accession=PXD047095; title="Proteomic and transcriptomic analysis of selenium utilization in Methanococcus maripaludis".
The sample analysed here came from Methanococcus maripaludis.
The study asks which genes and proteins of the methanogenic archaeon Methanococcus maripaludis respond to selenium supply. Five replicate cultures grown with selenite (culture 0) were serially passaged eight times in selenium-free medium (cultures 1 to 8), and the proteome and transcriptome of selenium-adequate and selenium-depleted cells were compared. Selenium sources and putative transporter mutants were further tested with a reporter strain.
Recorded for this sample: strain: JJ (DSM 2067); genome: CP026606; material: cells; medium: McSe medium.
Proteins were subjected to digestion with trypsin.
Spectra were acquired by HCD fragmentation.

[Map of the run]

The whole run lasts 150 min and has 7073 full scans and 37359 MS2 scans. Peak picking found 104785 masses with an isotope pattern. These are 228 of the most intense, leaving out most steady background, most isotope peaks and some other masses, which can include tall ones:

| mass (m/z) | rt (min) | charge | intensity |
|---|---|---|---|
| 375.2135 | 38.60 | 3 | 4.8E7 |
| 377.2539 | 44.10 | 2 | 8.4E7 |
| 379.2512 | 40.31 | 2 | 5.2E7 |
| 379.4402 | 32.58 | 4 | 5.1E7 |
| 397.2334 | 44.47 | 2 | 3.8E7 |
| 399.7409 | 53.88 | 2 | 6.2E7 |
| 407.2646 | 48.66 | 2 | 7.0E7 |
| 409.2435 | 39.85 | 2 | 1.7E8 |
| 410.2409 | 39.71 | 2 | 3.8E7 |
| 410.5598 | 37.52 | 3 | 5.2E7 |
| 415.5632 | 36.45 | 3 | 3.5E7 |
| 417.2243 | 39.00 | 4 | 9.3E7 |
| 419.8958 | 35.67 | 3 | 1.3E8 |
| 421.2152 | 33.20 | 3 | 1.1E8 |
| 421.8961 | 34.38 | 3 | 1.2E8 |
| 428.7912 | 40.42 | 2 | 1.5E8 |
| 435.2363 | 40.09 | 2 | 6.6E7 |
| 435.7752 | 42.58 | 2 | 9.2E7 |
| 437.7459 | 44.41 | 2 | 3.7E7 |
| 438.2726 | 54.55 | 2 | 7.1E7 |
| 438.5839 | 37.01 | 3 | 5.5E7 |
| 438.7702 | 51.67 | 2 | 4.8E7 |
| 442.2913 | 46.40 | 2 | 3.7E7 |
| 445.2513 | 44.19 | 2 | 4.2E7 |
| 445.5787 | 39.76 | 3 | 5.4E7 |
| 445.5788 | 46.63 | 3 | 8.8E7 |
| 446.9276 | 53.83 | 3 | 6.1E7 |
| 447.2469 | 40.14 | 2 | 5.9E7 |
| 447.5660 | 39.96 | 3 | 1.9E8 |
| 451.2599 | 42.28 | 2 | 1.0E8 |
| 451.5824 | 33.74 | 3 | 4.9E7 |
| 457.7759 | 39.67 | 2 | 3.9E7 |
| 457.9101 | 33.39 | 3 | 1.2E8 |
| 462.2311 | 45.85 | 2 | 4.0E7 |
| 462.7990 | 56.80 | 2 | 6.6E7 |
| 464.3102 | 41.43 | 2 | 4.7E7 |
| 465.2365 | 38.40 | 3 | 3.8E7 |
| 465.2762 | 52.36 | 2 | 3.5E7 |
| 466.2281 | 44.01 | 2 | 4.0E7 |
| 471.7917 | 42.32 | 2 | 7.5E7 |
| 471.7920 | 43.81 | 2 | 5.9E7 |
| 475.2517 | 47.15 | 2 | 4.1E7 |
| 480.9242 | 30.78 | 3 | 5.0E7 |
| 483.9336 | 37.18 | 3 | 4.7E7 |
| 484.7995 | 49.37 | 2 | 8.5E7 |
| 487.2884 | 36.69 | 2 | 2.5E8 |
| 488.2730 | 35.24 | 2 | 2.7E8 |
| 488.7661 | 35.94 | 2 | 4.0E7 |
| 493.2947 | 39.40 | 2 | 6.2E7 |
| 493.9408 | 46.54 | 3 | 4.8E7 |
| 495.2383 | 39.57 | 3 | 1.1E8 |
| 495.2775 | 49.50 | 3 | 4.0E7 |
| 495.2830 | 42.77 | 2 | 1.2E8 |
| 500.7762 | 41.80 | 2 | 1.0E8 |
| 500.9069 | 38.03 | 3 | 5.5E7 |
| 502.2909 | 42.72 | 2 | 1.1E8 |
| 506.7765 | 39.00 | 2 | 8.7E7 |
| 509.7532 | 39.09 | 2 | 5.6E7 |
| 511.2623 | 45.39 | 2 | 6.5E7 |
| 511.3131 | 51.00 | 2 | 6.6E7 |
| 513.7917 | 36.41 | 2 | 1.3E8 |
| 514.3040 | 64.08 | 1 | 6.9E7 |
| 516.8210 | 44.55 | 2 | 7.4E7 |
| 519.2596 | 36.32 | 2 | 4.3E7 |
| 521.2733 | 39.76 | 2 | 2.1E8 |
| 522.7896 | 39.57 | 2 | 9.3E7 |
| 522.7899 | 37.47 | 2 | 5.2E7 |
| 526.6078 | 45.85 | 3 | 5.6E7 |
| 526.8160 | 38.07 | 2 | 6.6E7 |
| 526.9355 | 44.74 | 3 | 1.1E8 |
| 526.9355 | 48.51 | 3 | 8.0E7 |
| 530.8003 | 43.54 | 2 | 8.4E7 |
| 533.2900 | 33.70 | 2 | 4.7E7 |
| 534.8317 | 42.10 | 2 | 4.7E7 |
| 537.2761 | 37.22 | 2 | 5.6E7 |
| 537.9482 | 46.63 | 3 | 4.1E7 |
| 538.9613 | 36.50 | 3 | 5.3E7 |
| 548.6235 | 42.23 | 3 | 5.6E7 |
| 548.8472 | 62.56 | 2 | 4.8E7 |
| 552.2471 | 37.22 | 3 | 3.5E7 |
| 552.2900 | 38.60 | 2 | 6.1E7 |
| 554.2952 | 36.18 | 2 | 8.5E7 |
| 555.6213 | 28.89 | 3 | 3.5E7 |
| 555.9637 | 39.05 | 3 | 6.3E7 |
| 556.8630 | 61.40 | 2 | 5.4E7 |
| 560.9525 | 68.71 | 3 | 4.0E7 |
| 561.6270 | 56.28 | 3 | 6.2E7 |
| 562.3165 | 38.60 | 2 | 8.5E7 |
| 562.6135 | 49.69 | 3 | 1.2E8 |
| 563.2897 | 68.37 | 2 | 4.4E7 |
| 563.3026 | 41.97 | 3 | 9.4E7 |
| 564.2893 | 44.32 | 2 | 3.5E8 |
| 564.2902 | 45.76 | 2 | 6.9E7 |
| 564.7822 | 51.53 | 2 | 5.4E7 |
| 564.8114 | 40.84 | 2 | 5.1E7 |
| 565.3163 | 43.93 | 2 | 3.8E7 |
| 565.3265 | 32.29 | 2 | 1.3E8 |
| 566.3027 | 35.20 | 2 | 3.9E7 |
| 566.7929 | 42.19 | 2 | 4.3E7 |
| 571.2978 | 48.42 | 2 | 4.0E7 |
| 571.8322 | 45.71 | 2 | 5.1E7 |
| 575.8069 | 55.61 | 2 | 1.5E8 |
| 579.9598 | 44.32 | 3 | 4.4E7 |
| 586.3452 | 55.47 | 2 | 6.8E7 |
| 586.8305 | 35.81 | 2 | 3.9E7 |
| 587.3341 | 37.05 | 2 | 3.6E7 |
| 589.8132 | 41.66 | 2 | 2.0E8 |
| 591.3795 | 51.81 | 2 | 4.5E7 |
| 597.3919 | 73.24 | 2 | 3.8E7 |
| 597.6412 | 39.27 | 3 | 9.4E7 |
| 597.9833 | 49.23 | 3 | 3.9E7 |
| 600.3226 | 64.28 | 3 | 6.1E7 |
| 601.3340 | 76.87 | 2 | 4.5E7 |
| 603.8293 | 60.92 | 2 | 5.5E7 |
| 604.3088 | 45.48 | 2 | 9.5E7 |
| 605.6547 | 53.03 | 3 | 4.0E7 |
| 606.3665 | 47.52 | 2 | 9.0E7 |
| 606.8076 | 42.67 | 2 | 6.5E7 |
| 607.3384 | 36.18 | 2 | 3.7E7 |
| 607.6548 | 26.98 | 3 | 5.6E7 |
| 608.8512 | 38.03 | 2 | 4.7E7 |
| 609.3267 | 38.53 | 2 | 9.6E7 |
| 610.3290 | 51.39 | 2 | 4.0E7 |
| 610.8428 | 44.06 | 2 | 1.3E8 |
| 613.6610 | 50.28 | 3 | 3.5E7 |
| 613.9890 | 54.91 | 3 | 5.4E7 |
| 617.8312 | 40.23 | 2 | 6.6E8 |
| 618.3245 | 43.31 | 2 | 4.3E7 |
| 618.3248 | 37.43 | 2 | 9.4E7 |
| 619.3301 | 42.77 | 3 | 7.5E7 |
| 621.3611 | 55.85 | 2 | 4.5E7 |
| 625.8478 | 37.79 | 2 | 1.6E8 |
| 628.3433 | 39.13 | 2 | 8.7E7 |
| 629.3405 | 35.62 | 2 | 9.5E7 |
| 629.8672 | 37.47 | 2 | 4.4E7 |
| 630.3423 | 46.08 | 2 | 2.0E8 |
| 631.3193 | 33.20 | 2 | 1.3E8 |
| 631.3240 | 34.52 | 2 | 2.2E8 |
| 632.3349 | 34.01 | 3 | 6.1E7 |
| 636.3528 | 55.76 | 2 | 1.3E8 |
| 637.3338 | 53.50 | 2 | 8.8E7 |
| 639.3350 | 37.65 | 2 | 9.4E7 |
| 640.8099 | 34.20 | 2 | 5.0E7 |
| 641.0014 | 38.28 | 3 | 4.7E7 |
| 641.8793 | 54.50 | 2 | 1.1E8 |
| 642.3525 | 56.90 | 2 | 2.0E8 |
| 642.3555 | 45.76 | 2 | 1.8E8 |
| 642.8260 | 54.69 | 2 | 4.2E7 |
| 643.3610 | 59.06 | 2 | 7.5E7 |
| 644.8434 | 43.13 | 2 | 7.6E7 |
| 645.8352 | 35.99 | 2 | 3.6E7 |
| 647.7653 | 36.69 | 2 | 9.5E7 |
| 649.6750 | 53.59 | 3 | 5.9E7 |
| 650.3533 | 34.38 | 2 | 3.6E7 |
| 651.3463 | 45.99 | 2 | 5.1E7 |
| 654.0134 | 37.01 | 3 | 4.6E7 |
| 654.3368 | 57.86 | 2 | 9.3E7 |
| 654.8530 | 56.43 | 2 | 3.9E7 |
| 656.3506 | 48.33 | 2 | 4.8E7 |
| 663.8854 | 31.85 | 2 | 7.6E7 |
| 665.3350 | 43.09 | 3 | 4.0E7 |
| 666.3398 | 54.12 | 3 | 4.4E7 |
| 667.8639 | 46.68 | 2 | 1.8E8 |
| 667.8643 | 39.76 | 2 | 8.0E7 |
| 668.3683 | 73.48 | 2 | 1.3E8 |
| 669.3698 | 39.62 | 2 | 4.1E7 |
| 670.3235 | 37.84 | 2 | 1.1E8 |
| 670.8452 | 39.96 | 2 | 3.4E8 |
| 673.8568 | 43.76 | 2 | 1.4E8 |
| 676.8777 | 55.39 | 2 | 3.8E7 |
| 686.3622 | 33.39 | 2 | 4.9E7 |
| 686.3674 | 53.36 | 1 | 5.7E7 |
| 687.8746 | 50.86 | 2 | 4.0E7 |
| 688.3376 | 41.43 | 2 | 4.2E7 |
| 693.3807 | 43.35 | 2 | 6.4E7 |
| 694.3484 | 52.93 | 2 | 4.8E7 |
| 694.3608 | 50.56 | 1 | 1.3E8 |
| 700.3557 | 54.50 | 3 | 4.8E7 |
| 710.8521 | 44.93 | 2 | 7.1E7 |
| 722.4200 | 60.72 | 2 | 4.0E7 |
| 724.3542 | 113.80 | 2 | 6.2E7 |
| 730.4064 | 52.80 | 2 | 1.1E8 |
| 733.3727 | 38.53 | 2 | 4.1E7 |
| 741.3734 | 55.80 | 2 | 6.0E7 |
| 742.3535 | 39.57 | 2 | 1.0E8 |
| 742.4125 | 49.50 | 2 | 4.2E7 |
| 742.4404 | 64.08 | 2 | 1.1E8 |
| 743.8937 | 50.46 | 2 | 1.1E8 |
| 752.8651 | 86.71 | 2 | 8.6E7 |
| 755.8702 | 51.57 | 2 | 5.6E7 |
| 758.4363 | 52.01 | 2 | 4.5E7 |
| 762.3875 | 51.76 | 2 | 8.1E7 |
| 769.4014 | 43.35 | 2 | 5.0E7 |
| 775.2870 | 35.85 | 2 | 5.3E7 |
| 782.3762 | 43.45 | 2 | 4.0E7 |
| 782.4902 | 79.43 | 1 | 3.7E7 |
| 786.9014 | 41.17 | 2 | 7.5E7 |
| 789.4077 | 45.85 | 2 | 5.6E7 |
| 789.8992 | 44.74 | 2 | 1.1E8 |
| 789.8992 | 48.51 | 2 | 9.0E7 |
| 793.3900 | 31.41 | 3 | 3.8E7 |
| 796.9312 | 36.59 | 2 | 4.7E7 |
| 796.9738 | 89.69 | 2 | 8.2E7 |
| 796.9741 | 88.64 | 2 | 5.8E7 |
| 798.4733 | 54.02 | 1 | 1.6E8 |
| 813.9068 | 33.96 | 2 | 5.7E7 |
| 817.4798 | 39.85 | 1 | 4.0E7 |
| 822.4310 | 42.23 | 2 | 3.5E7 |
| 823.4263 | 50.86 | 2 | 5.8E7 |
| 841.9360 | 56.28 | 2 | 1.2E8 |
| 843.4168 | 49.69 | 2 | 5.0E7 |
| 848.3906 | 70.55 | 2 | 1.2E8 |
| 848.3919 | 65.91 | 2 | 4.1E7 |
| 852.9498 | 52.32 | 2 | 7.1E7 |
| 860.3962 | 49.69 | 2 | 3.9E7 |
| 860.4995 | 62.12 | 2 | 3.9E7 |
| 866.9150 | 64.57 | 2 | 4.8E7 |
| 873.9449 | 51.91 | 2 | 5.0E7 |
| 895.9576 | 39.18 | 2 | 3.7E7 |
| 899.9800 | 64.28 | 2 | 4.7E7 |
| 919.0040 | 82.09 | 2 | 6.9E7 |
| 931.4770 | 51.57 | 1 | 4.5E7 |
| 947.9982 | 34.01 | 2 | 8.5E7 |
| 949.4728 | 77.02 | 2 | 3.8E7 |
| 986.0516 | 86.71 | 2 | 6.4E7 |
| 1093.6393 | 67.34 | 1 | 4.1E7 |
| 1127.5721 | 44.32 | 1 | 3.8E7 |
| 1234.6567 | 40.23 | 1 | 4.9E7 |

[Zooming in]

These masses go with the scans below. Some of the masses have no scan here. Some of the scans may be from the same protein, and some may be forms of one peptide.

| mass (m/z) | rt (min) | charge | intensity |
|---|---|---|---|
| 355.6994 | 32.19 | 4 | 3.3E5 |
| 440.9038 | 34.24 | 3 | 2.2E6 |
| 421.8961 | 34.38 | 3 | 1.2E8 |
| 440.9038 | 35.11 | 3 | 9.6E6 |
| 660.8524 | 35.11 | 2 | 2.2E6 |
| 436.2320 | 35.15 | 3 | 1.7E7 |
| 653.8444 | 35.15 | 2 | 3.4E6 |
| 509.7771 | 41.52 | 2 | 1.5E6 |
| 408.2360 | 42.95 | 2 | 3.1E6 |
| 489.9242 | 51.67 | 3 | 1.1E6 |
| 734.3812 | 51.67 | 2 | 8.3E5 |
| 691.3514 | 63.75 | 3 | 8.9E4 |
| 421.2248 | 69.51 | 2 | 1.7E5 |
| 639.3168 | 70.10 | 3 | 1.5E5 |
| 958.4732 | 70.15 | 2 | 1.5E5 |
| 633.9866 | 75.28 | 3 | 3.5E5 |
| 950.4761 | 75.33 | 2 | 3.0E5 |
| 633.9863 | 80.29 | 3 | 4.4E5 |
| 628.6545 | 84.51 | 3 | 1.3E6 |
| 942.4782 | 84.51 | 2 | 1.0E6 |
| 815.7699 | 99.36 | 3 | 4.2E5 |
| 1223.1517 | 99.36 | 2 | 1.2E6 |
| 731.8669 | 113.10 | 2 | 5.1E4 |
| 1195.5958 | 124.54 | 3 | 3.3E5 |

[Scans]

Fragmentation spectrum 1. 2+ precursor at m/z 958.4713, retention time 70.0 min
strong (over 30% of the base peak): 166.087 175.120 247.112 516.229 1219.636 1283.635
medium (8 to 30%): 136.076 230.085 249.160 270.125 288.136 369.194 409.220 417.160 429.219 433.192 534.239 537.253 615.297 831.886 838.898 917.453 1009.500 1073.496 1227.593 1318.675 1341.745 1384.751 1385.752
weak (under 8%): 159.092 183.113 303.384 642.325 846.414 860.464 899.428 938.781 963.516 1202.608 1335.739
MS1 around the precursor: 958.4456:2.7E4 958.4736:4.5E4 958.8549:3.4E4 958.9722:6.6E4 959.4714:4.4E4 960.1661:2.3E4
Top hit: VM[Oxidation]WTVPLPGQM[Oxidation]GFHQR
P(correct): 90%
Protein: Large ribosomal subunit protein uL3 (rpl3, Q6LX10)
Peak annotations: 1219.636: y11-CH4SO+; 1283.635: y11+; 247.112: b2+; 516.229: b4-H2O+; 175.120: y1+; 1009.500: y9-CH4SO+; 1073.496: y9+; 537.253: y9++; 534.239: b4+; 270.125: int. WT-H2O; 433.192: b3+; 288.136: int. WT; 369.194: b3-CH4SO+; 615.297: b5-H2O+; 159.092: Imm-W; 642.325: y11++; 183.113: b2-CH4SO+

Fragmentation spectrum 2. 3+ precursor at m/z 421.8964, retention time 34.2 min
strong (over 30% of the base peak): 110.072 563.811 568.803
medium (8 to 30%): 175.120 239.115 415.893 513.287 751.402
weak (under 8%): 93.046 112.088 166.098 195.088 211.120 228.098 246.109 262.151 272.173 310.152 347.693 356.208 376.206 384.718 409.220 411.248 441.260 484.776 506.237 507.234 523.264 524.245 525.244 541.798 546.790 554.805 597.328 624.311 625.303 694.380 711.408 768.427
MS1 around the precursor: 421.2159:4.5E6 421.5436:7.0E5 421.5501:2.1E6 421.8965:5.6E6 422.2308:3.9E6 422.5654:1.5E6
Top hit: HTGSIGPWRPR
P(correct): 99%
Protein: Large ribosomal subunit protein uL3 (rpl3, Q6LX10)
Peak annotations: 110.072: Imm-H; 563.811: y10++; 513.287: y9++; 415.893: parent-H2O+++; 239.115: b2+; 751.402: y6-NH3+; 175.120: y1+; 384.718: y6++; 272.173: y2+; 694.380: y5-NH3+; 597.328: y4-NH3+; 347.693: y5-NH3++; 484.776: y8++; 768.427: y6+; 211.120: a2+; 246.109: int. TGS; 356.208: y5++; 554.805: y10-H2O++; 441.260: y7++; 112.088: Imm-R-NH3; 711.408: y5+; 376.206: y6-NH3++; 411.248: y3-NH3+; 228.098: int. TGS-H2O

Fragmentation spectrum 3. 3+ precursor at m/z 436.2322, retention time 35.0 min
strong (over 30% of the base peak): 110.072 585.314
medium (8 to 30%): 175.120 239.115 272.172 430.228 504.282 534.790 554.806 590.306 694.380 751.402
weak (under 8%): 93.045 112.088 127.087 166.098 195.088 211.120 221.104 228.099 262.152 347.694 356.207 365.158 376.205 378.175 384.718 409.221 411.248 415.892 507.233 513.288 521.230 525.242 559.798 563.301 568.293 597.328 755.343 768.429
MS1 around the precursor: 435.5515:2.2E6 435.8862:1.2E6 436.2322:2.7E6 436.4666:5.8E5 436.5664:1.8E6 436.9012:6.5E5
Top hit: unassigned

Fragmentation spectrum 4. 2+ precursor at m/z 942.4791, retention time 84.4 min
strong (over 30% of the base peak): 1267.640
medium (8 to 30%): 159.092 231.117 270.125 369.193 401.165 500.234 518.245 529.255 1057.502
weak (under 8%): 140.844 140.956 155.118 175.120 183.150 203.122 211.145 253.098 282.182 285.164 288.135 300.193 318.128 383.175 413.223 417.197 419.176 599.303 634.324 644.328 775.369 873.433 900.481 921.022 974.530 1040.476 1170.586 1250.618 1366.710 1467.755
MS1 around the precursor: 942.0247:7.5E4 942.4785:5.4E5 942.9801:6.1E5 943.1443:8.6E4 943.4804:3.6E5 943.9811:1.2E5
Top hit: VMWTVPLPGQMGFHQR
P(correct): 99%
Protein: Large ribosomal subunit protein uL3 (rpl3, Q6LX10)
Peak annotations: 1267.640: y11+; 1057.502: y9+; 500.234: b4-H2O+; 159.092: Imm-W; 529.255: y9++; 270.125: int. WT-H2O; 518.245: b4+; 231.117: b2+; 401.165: int. MWT-H2O; 203.122: a2+; 1250.618: y11-NH3+; 599.303: b5-H2O+; 1366.710: y12+; 288.135: int. WT; 417.197: b3+; 183.150: int. PL-CO; 175.120: y1+; 1467.755: y13+; 318.128: int. MW; 419.176: int. MWT; 644.328: y5+; 1040.476: y9-NH3+; 634.324: y11++; 1170.586: y10+; 211.145: int. PL; 775.369: y6+

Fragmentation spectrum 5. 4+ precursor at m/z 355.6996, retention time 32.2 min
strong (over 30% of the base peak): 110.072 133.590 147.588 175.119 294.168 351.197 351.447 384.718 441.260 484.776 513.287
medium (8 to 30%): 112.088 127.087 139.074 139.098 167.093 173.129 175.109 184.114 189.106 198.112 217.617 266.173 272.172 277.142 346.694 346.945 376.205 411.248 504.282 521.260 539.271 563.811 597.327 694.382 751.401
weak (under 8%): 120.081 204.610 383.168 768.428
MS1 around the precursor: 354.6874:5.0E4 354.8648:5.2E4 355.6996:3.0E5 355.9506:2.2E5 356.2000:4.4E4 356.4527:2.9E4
Compared with scan 2, the neutral mass is about 156.10 Da heavier. Shared peaks include that scan's y1+, y2+, y6+, y6++, y7++, y8++, y9++ and y10++.
Top hit: RHTGSIGPWRPR
P(correct): 99%
Protein: Large ribosomal subunit protein uL3 (rpl3, Q6LX10)
Peak annotations: 384.718: y6++; 513.287: y9++; 294.168: b2+; 147.588: b2++; 351.197: parent-H2O++++; 484.776: y8++; 351.447: parent-H2O++++ isotope; 441.260: y7++; 110.072: Imm-H; 175.119: y1+; 751.401: y6-NH3+; 272.172: y2+; 112.088: Imm-R-NH3; 597.327: y4-NH3+; 198.112: b3++; 563.811: y10++; 539.271: b5+; 189.106: b3-H2O++; 521.260: b5-H2O+; 504.282: y9-H2O++; 217.617: b4-H2O++; 277.142: b2-NH3+; 266.173: a2+; 411.248: y3-NH3+; 694.382: y5-NH3+; 139.074: b2-NH3++; 768.428: y6+; 383.168: int. HTGS

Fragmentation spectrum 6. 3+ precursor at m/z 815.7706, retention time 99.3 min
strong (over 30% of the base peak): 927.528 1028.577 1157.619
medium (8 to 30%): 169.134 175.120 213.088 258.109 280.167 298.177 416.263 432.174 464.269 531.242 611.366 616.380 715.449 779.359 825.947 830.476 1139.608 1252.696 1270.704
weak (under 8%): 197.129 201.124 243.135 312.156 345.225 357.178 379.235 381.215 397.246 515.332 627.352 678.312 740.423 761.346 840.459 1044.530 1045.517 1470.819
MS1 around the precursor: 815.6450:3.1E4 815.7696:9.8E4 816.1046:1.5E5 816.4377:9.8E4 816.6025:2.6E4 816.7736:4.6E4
Top hit: SSQEVFTPVTVLETPDVTVAGIR
P(correct): 99%
Protein: Large ribosomal subunit protein uL3 (rpl3, Q6LX10)
Peak annotations: 927.528: y9+; 1157.619: y11+; 1028.577: y10+; 715.449: y7+; 432.174: b4+; 1270.704: y12+; 616.380: y6+; 280.167: int. TPV-H2O; 531.242: b5+; 464.269: y9++; 1139.608: y11-H2O+; 830.476: y8+; 779.359: b7+; 298.177: int. TPV; 175.120: y1+; 213.088: int. PD; 258.109: int. QE; 1252.696: y12-H2O+; 416.263: y4+; 169.134: int. PV-CO; 397.246: int. PVTV; 197.129: int. PV; 243.135: int. LE; 678.312: b6+; 761.346: b7-H2O+; 515.332: y5+; 357.178: int. QEV; 201.124: int. VT; 312.156: int. PDV; 1470.819: y14+; 345.225: y3+

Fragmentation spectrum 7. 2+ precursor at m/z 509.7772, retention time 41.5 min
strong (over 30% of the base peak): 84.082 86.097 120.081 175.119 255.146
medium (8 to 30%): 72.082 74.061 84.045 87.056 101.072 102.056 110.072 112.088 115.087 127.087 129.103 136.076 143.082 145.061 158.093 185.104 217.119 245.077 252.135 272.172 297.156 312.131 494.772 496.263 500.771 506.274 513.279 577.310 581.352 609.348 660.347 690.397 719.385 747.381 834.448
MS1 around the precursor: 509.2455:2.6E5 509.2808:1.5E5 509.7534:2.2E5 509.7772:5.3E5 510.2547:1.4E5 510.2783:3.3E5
Top hit: [Formyl]-RGSLAFSPR
P(correct): 85%
Alternative assignments: other (prob. 15%)
Protein: Large ribosomal subunit protein uL3 (rpl3, Q6LX10)
Peak annotations: 86.097: Imm-L/I; 120.081: Imm-F; 175.119: y1+; 255.146: y2-NH3+; 500.771: parent-H2O++; 577.310: y5+; 747.381: b7+; 185.104: b1+; 506.274: y4+; 145.061: int. GS; 112.088: Imm-R-NH3; 719.385: a7+; 660.347: b6+; 272.172: y2+; 513.279: b5+; 834.448: y8+; 312.131: b3-NH3+; 158.093: y1-NH3+; 690.397: y6+

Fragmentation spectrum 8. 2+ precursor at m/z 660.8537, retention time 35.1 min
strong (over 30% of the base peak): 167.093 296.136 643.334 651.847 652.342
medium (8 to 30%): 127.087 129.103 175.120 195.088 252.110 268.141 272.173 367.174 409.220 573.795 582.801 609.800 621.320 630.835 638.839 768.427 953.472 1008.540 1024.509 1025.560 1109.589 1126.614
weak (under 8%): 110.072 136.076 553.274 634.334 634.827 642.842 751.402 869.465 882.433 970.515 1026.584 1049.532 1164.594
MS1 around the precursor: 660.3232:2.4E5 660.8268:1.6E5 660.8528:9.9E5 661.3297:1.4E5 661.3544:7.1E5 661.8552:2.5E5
Compared with scan 2, the neutral mass is about 57.03 Da heavier. Recurring here: that scan's y1+, y2+ and y6+. Moved by the same mass: scan 2's b2+ to 296.136.
Top hit: H[Carbamidomethyl]TGSIGPWRPR
P(correct): 85%
Alternative assignments: other (prob. 15%)
Protein: Large ribosomal subunit protein uL3 (rpl3, Q6LX10)
Peak annotations: 167.093: a1+; 652.342: parent-NH3++; 296.136: b2+; 651.847: parent-H2O++; 272.173: y2+; 1126.614: y10+; 175.120: y1+; 1025.560: y9+; 573.795: b10++; 1109.589: y10-NH3+; 268.141: a2+; 1008.540: y9-NH3+; 768.427: y6+; 110.072: Imm-H; 1049.532: b9+; 751.402: y6-NH3+; 553.274: b5+

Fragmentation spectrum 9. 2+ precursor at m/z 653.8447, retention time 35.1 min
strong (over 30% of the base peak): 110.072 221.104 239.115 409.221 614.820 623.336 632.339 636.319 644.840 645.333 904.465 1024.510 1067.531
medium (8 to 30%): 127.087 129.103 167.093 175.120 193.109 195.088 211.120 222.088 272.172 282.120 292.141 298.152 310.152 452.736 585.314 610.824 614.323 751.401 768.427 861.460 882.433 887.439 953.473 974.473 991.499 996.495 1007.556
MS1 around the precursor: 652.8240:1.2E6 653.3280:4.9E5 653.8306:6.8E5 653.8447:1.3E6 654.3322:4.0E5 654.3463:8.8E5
Top hit: no reliable match

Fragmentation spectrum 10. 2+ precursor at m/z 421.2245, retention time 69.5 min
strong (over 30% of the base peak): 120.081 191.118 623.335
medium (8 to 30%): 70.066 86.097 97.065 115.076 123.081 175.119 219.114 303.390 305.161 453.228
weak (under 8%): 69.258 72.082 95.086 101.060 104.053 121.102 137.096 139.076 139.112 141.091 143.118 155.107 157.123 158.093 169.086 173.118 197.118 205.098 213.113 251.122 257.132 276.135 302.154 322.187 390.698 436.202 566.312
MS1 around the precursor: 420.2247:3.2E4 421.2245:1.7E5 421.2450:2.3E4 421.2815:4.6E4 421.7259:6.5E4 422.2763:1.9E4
Top hit: AFGLMFR
P(correct): 99%
Protein: DUF192 domain-containing protein (HNP86_002233, A0A7J9NWK3)
Peak annotations: 120.081: Imm-F; 191.118: a2+; 623.335: y5+; 175.119: y1+; 453.228: y3+; 86.097: Imm-L/I; 219.114: b2+; 305.161: y2-NH3+; 104.053: Imm-M; 566.312: y4+; 276.135: b3+; 436.202: y3-NH3+; 205.098: int. FG; 158.093: y1-NH3+; 322.187: y2+; 302.154: int. GLM

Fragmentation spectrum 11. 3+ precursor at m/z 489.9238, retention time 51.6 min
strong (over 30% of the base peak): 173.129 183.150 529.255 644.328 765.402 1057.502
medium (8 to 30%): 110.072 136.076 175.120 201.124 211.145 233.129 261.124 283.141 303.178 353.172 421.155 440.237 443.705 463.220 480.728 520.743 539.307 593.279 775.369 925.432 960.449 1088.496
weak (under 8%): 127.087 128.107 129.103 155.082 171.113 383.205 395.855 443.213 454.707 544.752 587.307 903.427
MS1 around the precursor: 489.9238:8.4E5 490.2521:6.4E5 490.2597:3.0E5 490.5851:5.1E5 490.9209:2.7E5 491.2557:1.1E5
Relative to scan 4, this peptide measures about 416.19 Da lighter. Shared peaks include that scan's y1+, y5+, y6+, y9+ and y9++.
Top hit: TVPLPGQMGFHQR
P(correct): 99%
Protein: Large ribosomal subunit protein uL3 (rpl3, Q6LX10)
Peak annotations: 173.129: a2+; 529.255: y9++; 183.150: int. PL-CO; 644.328: y5+; 1057.502: y9+; 775.369: y6+; 283.141: int. PGQ; 960.449: y8+; 175.120: y1+; 211.145: int. PL; 201.124: b2+; 480.728: y8++; 520.743: y9-NH3++; 440.237: y3+; 443.705: y7-NH3++; 303.178: y2+; 110.072: Imm-H; 903.427: y7+; 127.087: int. PG-CO; 155.082: int. PG; 587.307: y4+

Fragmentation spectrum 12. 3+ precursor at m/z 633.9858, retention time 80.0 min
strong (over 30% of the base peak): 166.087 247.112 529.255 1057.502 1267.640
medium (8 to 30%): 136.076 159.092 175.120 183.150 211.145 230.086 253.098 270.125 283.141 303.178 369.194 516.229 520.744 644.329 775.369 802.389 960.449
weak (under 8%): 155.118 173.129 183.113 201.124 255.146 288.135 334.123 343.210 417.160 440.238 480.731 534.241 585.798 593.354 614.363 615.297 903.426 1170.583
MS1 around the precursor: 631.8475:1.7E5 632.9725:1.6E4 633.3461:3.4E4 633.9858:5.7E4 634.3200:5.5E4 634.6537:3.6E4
Relative to scan 1, the neutral mass is about 15.99 Da lighter. The peaks in common include scan 1's b2+, b4+ and y1+. Shifted by that mass, divided by the ion's charge: that scan's y9+ to 1057.502, y9++ to 529.255, y11+ to 1267.640.
Top hit: VM[Oxidation]WTVPLPGQMGFHQR
P(correct): 99%
Protein: Large ribosomal subunit protein uL3 (rpl3, Q6LX10)
Peak annotations: 529.255: y9++; 1057.502: y9+; 1267.640: y11+; 247.112: b2+; 183.150: int. PL-CO; 644.329: y5+; 775.369: y6+; 270.125: int. WT-H2O; 960.449: y8+; 283.141: int. PGQ; 516.229: b4-H2O+; 211.145: int. PL; 175.120: y1+; 520.744: y9-NH3++; 369.194: b3-CH4SO+; 303.178: y2+; 159.092: Imm-W; 903.426: y7+; 201.124: int. TV; 288.135: int. WT; 183.113: b2-CH4SO+; 440.238: y3+; 615.297: b5-H2O+; 173.129: int. TV-CO; 1170.583: y10+; 585.798: y10++; 480.731: y8++; 334.123: int. M[Oxidation]W; 534.241: b4+

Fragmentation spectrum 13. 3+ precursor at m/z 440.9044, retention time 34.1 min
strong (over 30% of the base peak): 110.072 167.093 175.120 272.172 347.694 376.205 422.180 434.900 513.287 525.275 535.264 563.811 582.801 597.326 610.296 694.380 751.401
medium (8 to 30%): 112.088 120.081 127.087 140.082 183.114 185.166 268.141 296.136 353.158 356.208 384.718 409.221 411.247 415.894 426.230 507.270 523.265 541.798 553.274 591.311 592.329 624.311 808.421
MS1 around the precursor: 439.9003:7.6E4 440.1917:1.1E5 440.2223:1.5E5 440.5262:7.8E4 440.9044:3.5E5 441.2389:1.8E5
The same neutral mass as scan 8, in a different charge state. Recurring here: scan 8's b2+, b5+, y1+ and y2+.
Top hit: H[Carbamidomethyl]TGSIGPWRPR
P(correct): 65%
Alternative assignments: [Carbamidomethyl]-HTGSIGPWRPR (prob. 10%); other (prob. 25%)
The peaks do not settle the modification site.
Protein: Large ribosomal subunit protein uL3 (rpl3, Q6LX10), if the peptide is right
Peak annotations for the first candidate: 110.072: Imm-H; 175.120: y1+; 597.326: y4-NH3+; 610.296: b6+; 347.694: y5-NH3++; 272.172: y2+; 751.401: y6-NH3+; 513.287: y9++; 422.180: b4-H2O+; 694.380: y5-NH3+; 376.205: y6-NH3++; 563.811: y10++; 434.900: parent-H2O+++; 525.275: a5+; 167.093: a1+; 535.264: b5-H2O+; 296.136: b2+; 411.247: y3-NH3+; 268.141: a2+; 112.088: Imm-R-NH3; 384.718: y6++; 353.158: b3+; 356.208: y5++; 553.274: b5+

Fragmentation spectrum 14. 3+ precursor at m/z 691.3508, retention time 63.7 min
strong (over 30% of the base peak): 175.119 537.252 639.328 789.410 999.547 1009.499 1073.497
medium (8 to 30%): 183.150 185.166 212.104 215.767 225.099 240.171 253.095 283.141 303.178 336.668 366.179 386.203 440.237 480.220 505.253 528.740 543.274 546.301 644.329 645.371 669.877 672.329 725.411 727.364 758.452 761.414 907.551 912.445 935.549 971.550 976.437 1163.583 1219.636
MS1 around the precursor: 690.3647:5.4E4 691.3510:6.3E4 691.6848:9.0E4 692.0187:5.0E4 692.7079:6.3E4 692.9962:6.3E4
Compared with scan 1, this peptide measures about 156.10 Da heavier. The peaks in common include that scan's y1+, y9+ and y9++.
Top hit: RVM[Oxidation]WTVPLPGQM[Oxidation]GFHQR
P(correct): 90%
Protein: Large ribosomal subunit protein uL3 (rpl3, Q6LX10)
Peak annotations: 789.410: b6+; 537.252: y9++; 1009.499: y9-CH4SO+; 1073.497: y9+; 175.119: y1+; 999.547: b8+; 935.549: b8-CH4SO+; 971.550: a8+; 505.253: y9-CH4SO++; 912.445: y8-CH4SO+; 644.329: y5+; 283.141: int. PGQ; 761.414: a6+; 725.411: b6-CH4SO+; 386.203: b6-H2O++; 528.740: y9-NH3++; 672.329: b5-H2O+; 976.437: y8+; 336.668: b5-H2O++; 303.178: y2+; 727.364: y6-CH4SO+; 440.237: y3+; 1219.636: y11-CH4SO+

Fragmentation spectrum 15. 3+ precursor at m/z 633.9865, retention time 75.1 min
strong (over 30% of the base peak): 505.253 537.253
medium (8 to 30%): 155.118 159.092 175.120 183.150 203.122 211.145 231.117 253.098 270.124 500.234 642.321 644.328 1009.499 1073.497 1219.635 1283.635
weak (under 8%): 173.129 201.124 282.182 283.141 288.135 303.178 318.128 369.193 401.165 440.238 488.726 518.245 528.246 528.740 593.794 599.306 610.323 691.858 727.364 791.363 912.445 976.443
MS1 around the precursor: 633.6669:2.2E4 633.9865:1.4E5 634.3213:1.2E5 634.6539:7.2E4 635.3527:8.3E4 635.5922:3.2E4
The same precursor as scan 12, but 5 min earlier. A modification may sit on another residue here, which would move the fragments between the two sites. The peaks in common include scan 12's y1+, y2+, y3+ and y5+.
Top hit: VMWTVPLPGQM[Oxidation]GFHQR
P(correct): 99%
Protein: Large ribosomal subunit protein uL3 (rpl3, Q6LX10)
Peak annotations: 537.253: y9++; 505.253: y9-CH4SO++; 1073.497: y9+; 159.092: Imm-W; 203.122: a2+; 1009.499: y9-CH4SO+; 183.150: int. PL-CO; 270.124: int. WT-H2O; 642.321: y11++; 500.234: b4-H2O+; 1283.635: y11+; 211.145: int. PL; 644.328: y5+; 1219.635: y11-CH4SO+; 231.117: b2+; 175.120: y1+; 288.135: int. WT; 528.740: y9-NH3++; 976.443: y8+; 283.141: int. PGQ; 593.794: y10++; 440.238: y3+; 488.726: y8++; 173.129: int. TV-CO; 303.178: y2+; 610.323: y11-CH4SO++; 912.445: y8-CH4SO+; 518.245: b4+; 318.128: int. MW; 791.363: y6+; 727.364: y6-CH4SO+; 201.124: int. TV; 691.858: y12++; 599.306: b5-H2O+

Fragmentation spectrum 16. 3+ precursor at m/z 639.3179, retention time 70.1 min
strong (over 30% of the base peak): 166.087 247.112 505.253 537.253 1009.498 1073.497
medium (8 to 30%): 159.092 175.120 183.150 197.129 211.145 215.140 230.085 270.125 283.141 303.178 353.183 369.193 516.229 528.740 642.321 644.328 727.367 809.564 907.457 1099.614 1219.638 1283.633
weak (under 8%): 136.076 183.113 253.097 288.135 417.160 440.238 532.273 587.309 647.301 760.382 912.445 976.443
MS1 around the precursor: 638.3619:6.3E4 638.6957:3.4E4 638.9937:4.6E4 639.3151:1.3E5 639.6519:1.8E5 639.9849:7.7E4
The same neutral mass as scan 1, in a different charge state and at about the same time. The peaks in common include scan 1's b2+, y1+, y9+, y9++, y11+ and y11++.
Top hit: VM[Oxidation]WTVPLPGQM[Oxidation]GFHQR
P(correct): 99%
Protein: Large ribosomal subunit protein uL3 (rpl3, Q6LX10)
Peak annotations: 537.253: y9++; 505.253: y9-CH4SO++; 1073.497: y9+; 1009.498: y9-CH4SO+; 247.112: b2+; 183.150: int. PL-CO; 1219.638: y11-CH4SO+; 642.321: y11++; 270.125: int. WT-H2O; 175.120: y1+; 1283.633: y11+; 644.328: y5+; 369.193: b3-CH4SO+; 516.229: b4-H2O+; 211.145: int. PL; 528.740: y9-NH3++; 197.129: int. VP; 159.092: Imm-W; 283.141: int. PGQ; 303.178: y2+; 727.367: y6-CH4SO+; 288.135: int. WT; 976.443: y8+; 912.445: y8-CH4SO+; 440.238: y3+; 587.309: y4+; 183.113: b2-CH4SO+

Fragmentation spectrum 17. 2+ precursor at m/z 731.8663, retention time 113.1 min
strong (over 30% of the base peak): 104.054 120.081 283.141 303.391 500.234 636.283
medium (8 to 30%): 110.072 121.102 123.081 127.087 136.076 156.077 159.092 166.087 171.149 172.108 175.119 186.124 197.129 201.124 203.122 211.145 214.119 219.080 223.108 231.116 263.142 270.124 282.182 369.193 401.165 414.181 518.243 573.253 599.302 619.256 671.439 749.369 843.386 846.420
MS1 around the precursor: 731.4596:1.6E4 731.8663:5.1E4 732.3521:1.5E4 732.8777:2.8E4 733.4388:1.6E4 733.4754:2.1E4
Against scan 4, this peptide measures about 421.23 Da lighter. Shared peaks include that scan's b2+ and b4+. Shifted by that mass: scan 4's y5+ to 223.108 (y2+ here), y9+ to 636.283 (y6+ here), y10+ to 749.369 (y7+ here), y11+ to 846.420 (y8+ here).
Top hit: VMWTVPLPGQMGF
P(correct): 99%
Protein: Large ribosomal subunit protein uL3 (rpl3, Q6LX10)
Peak annotations: 636.283: y6+; 283.141: int. PGQ; 120.081: Imm-F; 500.234: b4-H2O+; 104.054: Imm-M; 159.092: Imm-W; 223.108: y2+; 846.420: y8+; 414.181: int. PGQM; 166.087: y1+; 231.116: b2+; 203.122: a2+; 599.302: b5-H2O+; 518.243: b4+; 211.145: int. PL; 619.256: y6-NH3+; 197.129: int. VP; 201.124: int. TV; 749.369: y7+

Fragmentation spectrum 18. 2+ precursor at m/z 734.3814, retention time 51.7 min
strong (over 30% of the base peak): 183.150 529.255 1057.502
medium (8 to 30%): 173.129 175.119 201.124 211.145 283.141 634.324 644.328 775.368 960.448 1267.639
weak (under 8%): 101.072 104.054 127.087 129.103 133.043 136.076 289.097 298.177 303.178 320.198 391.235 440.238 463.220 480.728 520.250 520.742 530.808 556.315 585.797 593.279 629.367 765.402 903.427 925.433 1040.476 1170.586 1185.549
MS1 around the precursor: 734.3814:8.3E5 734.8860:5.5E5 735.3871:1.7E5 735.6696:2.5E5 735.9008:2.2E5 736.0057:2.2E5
The same neutral mass as scan 11, at another charge and at about the same time. Shared peaks include scan 11's y3+, y5+, y6+, y7+, y8+, y8++, y9+ and y9++.
Top hit: TVPLPGQMGFHQR
P(correct): 99%
Protein: Large ribosomal subunit protein uL3 (rpl3, Q6LX10)
Peak annotations: 529.255: y9++; 1057.502: y9+; 183.150: int. PL-CO; 173.129: a2+; 1267.639: y11+; 211.145: int. PL; 644.328: y5+; 201.124: b2+; 175.119: y1+; 775.368: y6+; 960.448: y8+; 283.141: int. PGQ; 634.324: y11++; 520.742: y9-NH3++; 585.797: y10++; 298.177: b3+; 480.728: y8++; 104.054: Imm-M; 303.178: y2+; 1170.586: y10+; 440.238: y3+; 101.072: Imm-Q; 1040.476: y9-NH3+; 903.427: y7+

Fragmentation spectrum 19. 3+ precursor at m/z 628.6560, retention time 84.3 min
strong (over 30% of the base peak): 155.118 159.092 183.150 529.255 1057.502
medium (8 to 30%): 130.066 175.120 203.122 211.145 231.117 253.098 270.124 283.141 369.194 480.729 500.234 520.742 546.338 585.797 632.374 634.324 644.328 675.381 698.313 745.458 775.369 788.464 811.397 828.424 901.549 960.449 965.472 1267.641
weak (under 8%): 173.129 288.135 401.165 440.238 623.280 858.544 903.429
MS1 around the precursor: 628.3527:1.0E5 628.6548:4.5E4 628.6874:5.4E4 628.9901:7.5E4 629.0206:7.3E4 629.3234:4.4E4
The same neutral mass as scan 4, in a different charge state and at about the same time. The peaks in common include that scan's b2+, y1+, y5+, y6+, y9+, y9++, y11+ and y11++.
Top hit: VMWTVPLPGQMGFHQR
P(correct): 99%
Protein: Large ribosomal subunit protein uL3 (rpl3, Q6LX10)
Peak annotations: 529.255: y9++; 1057.502: y9+; 159.092: Imm-W; 183.150: int. PL-CO; 203.122: a2+; 270.124: int. WT-H2O; 1267.641: y11+; 644.328: y5+; 775.369: y6+; 634.324: y11++; 175.120: y1+; 211.145: int. PL; 960.449: y8+; 283.141: int. PGQ; 231.117: b2+; 500.234: b4-H2O+; 520.742: y9-NH3++; 480.729: y8++; 585.797: y10++; 288.135: int. WT; 440.238: y3+; 903.429: y7+

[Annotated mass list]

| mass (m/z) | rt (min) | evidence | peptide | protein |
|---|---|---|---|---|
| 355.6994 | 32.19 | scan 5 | RHTGSIGPWRPR | rpl3 |
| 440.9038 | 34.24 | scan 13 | H[Carbamidomethyl]TGSIGPWRPR (uncertain) | rpl3, if the peptide is right |
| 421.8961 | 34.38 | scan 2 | HTGSIGPWRPR | rpl3 |
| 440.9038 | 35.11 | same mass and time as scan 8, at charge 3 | H[Carbamidomethyl]TGSIGPWRPR | rpl3 |
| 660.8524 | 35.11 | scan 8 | H[Carbamidomethyl]TGSIGPWRPR | rpl3 |
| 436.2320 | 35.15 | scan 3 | no label | - |
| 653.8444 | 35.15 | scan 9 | no label | - |
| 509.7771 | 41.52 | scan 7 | [Formyl]-RGSLAFSPR | rpl3 |
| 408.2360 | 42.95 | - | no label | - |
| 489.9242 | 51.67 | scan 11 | TVPLPGQMGFHQR | rpl3 |
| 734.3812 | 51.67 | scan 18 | TVPLPGQMGFHQR | rpl3 |
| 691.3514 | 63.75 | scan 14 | RVM[Oxidation]WTVPLPGQM[Oxidation]GFHQR | rpl3 |
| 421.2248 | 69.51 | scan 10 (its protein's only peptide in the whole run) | AFGLMFR | DUF192 domain-containing protein (A0A7J9NWK3) (rests on one peptide) |
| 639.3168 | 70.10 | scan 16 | VM[Oxidation]WTVPLPGQM[Oxidation]GFHQR | rpl3 |
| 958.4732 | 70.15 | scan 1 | VM[Oxidation]WTVPLPGQM[Oxidation]GFHQR | rpl3 |
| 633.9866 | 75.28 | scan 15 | VMWTVPLPGQM[Oxidation]GFHQR | rpl3 |
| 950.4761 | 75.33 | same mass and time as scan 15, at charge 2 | VMWTVPLPGQM[Oxidation]GFHQR | rpl3 |
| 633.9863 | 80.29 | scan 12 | VM[Oxidation]WTVPLPGQMGFHQR | rpl3 |
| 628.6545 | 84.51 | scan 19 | VMWTVPLPGQMGFHQR | rpl3 |
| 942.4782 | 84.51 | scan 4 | VMWTVPLPGQMGFHQR | rpl3 |
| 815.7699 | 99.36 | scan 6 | SSQEVFTPVTVLETPDVTVAGIR | rpl3 |
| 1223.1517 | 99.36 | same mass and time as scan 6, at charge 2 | SSQEVFTPVTVLETPDVTVAGIR | rpl3 |
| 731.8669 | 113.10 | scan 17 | VMWTVPLPGQMGF | rpl3 |
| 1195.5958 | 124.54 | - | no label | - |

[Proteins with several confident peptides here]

- Scans 1, 2, 4, 5, 6, 7, 8, 11, 12, 14, 15, 16, 17, 18 and 19: 8 peptides of Large ribosomal subunit protein uL3 (rpl3, Q6LX10). These scans cover residues 10-18, 64-86 and 229-257 of its 334 residues. Scan 13 may belong here too.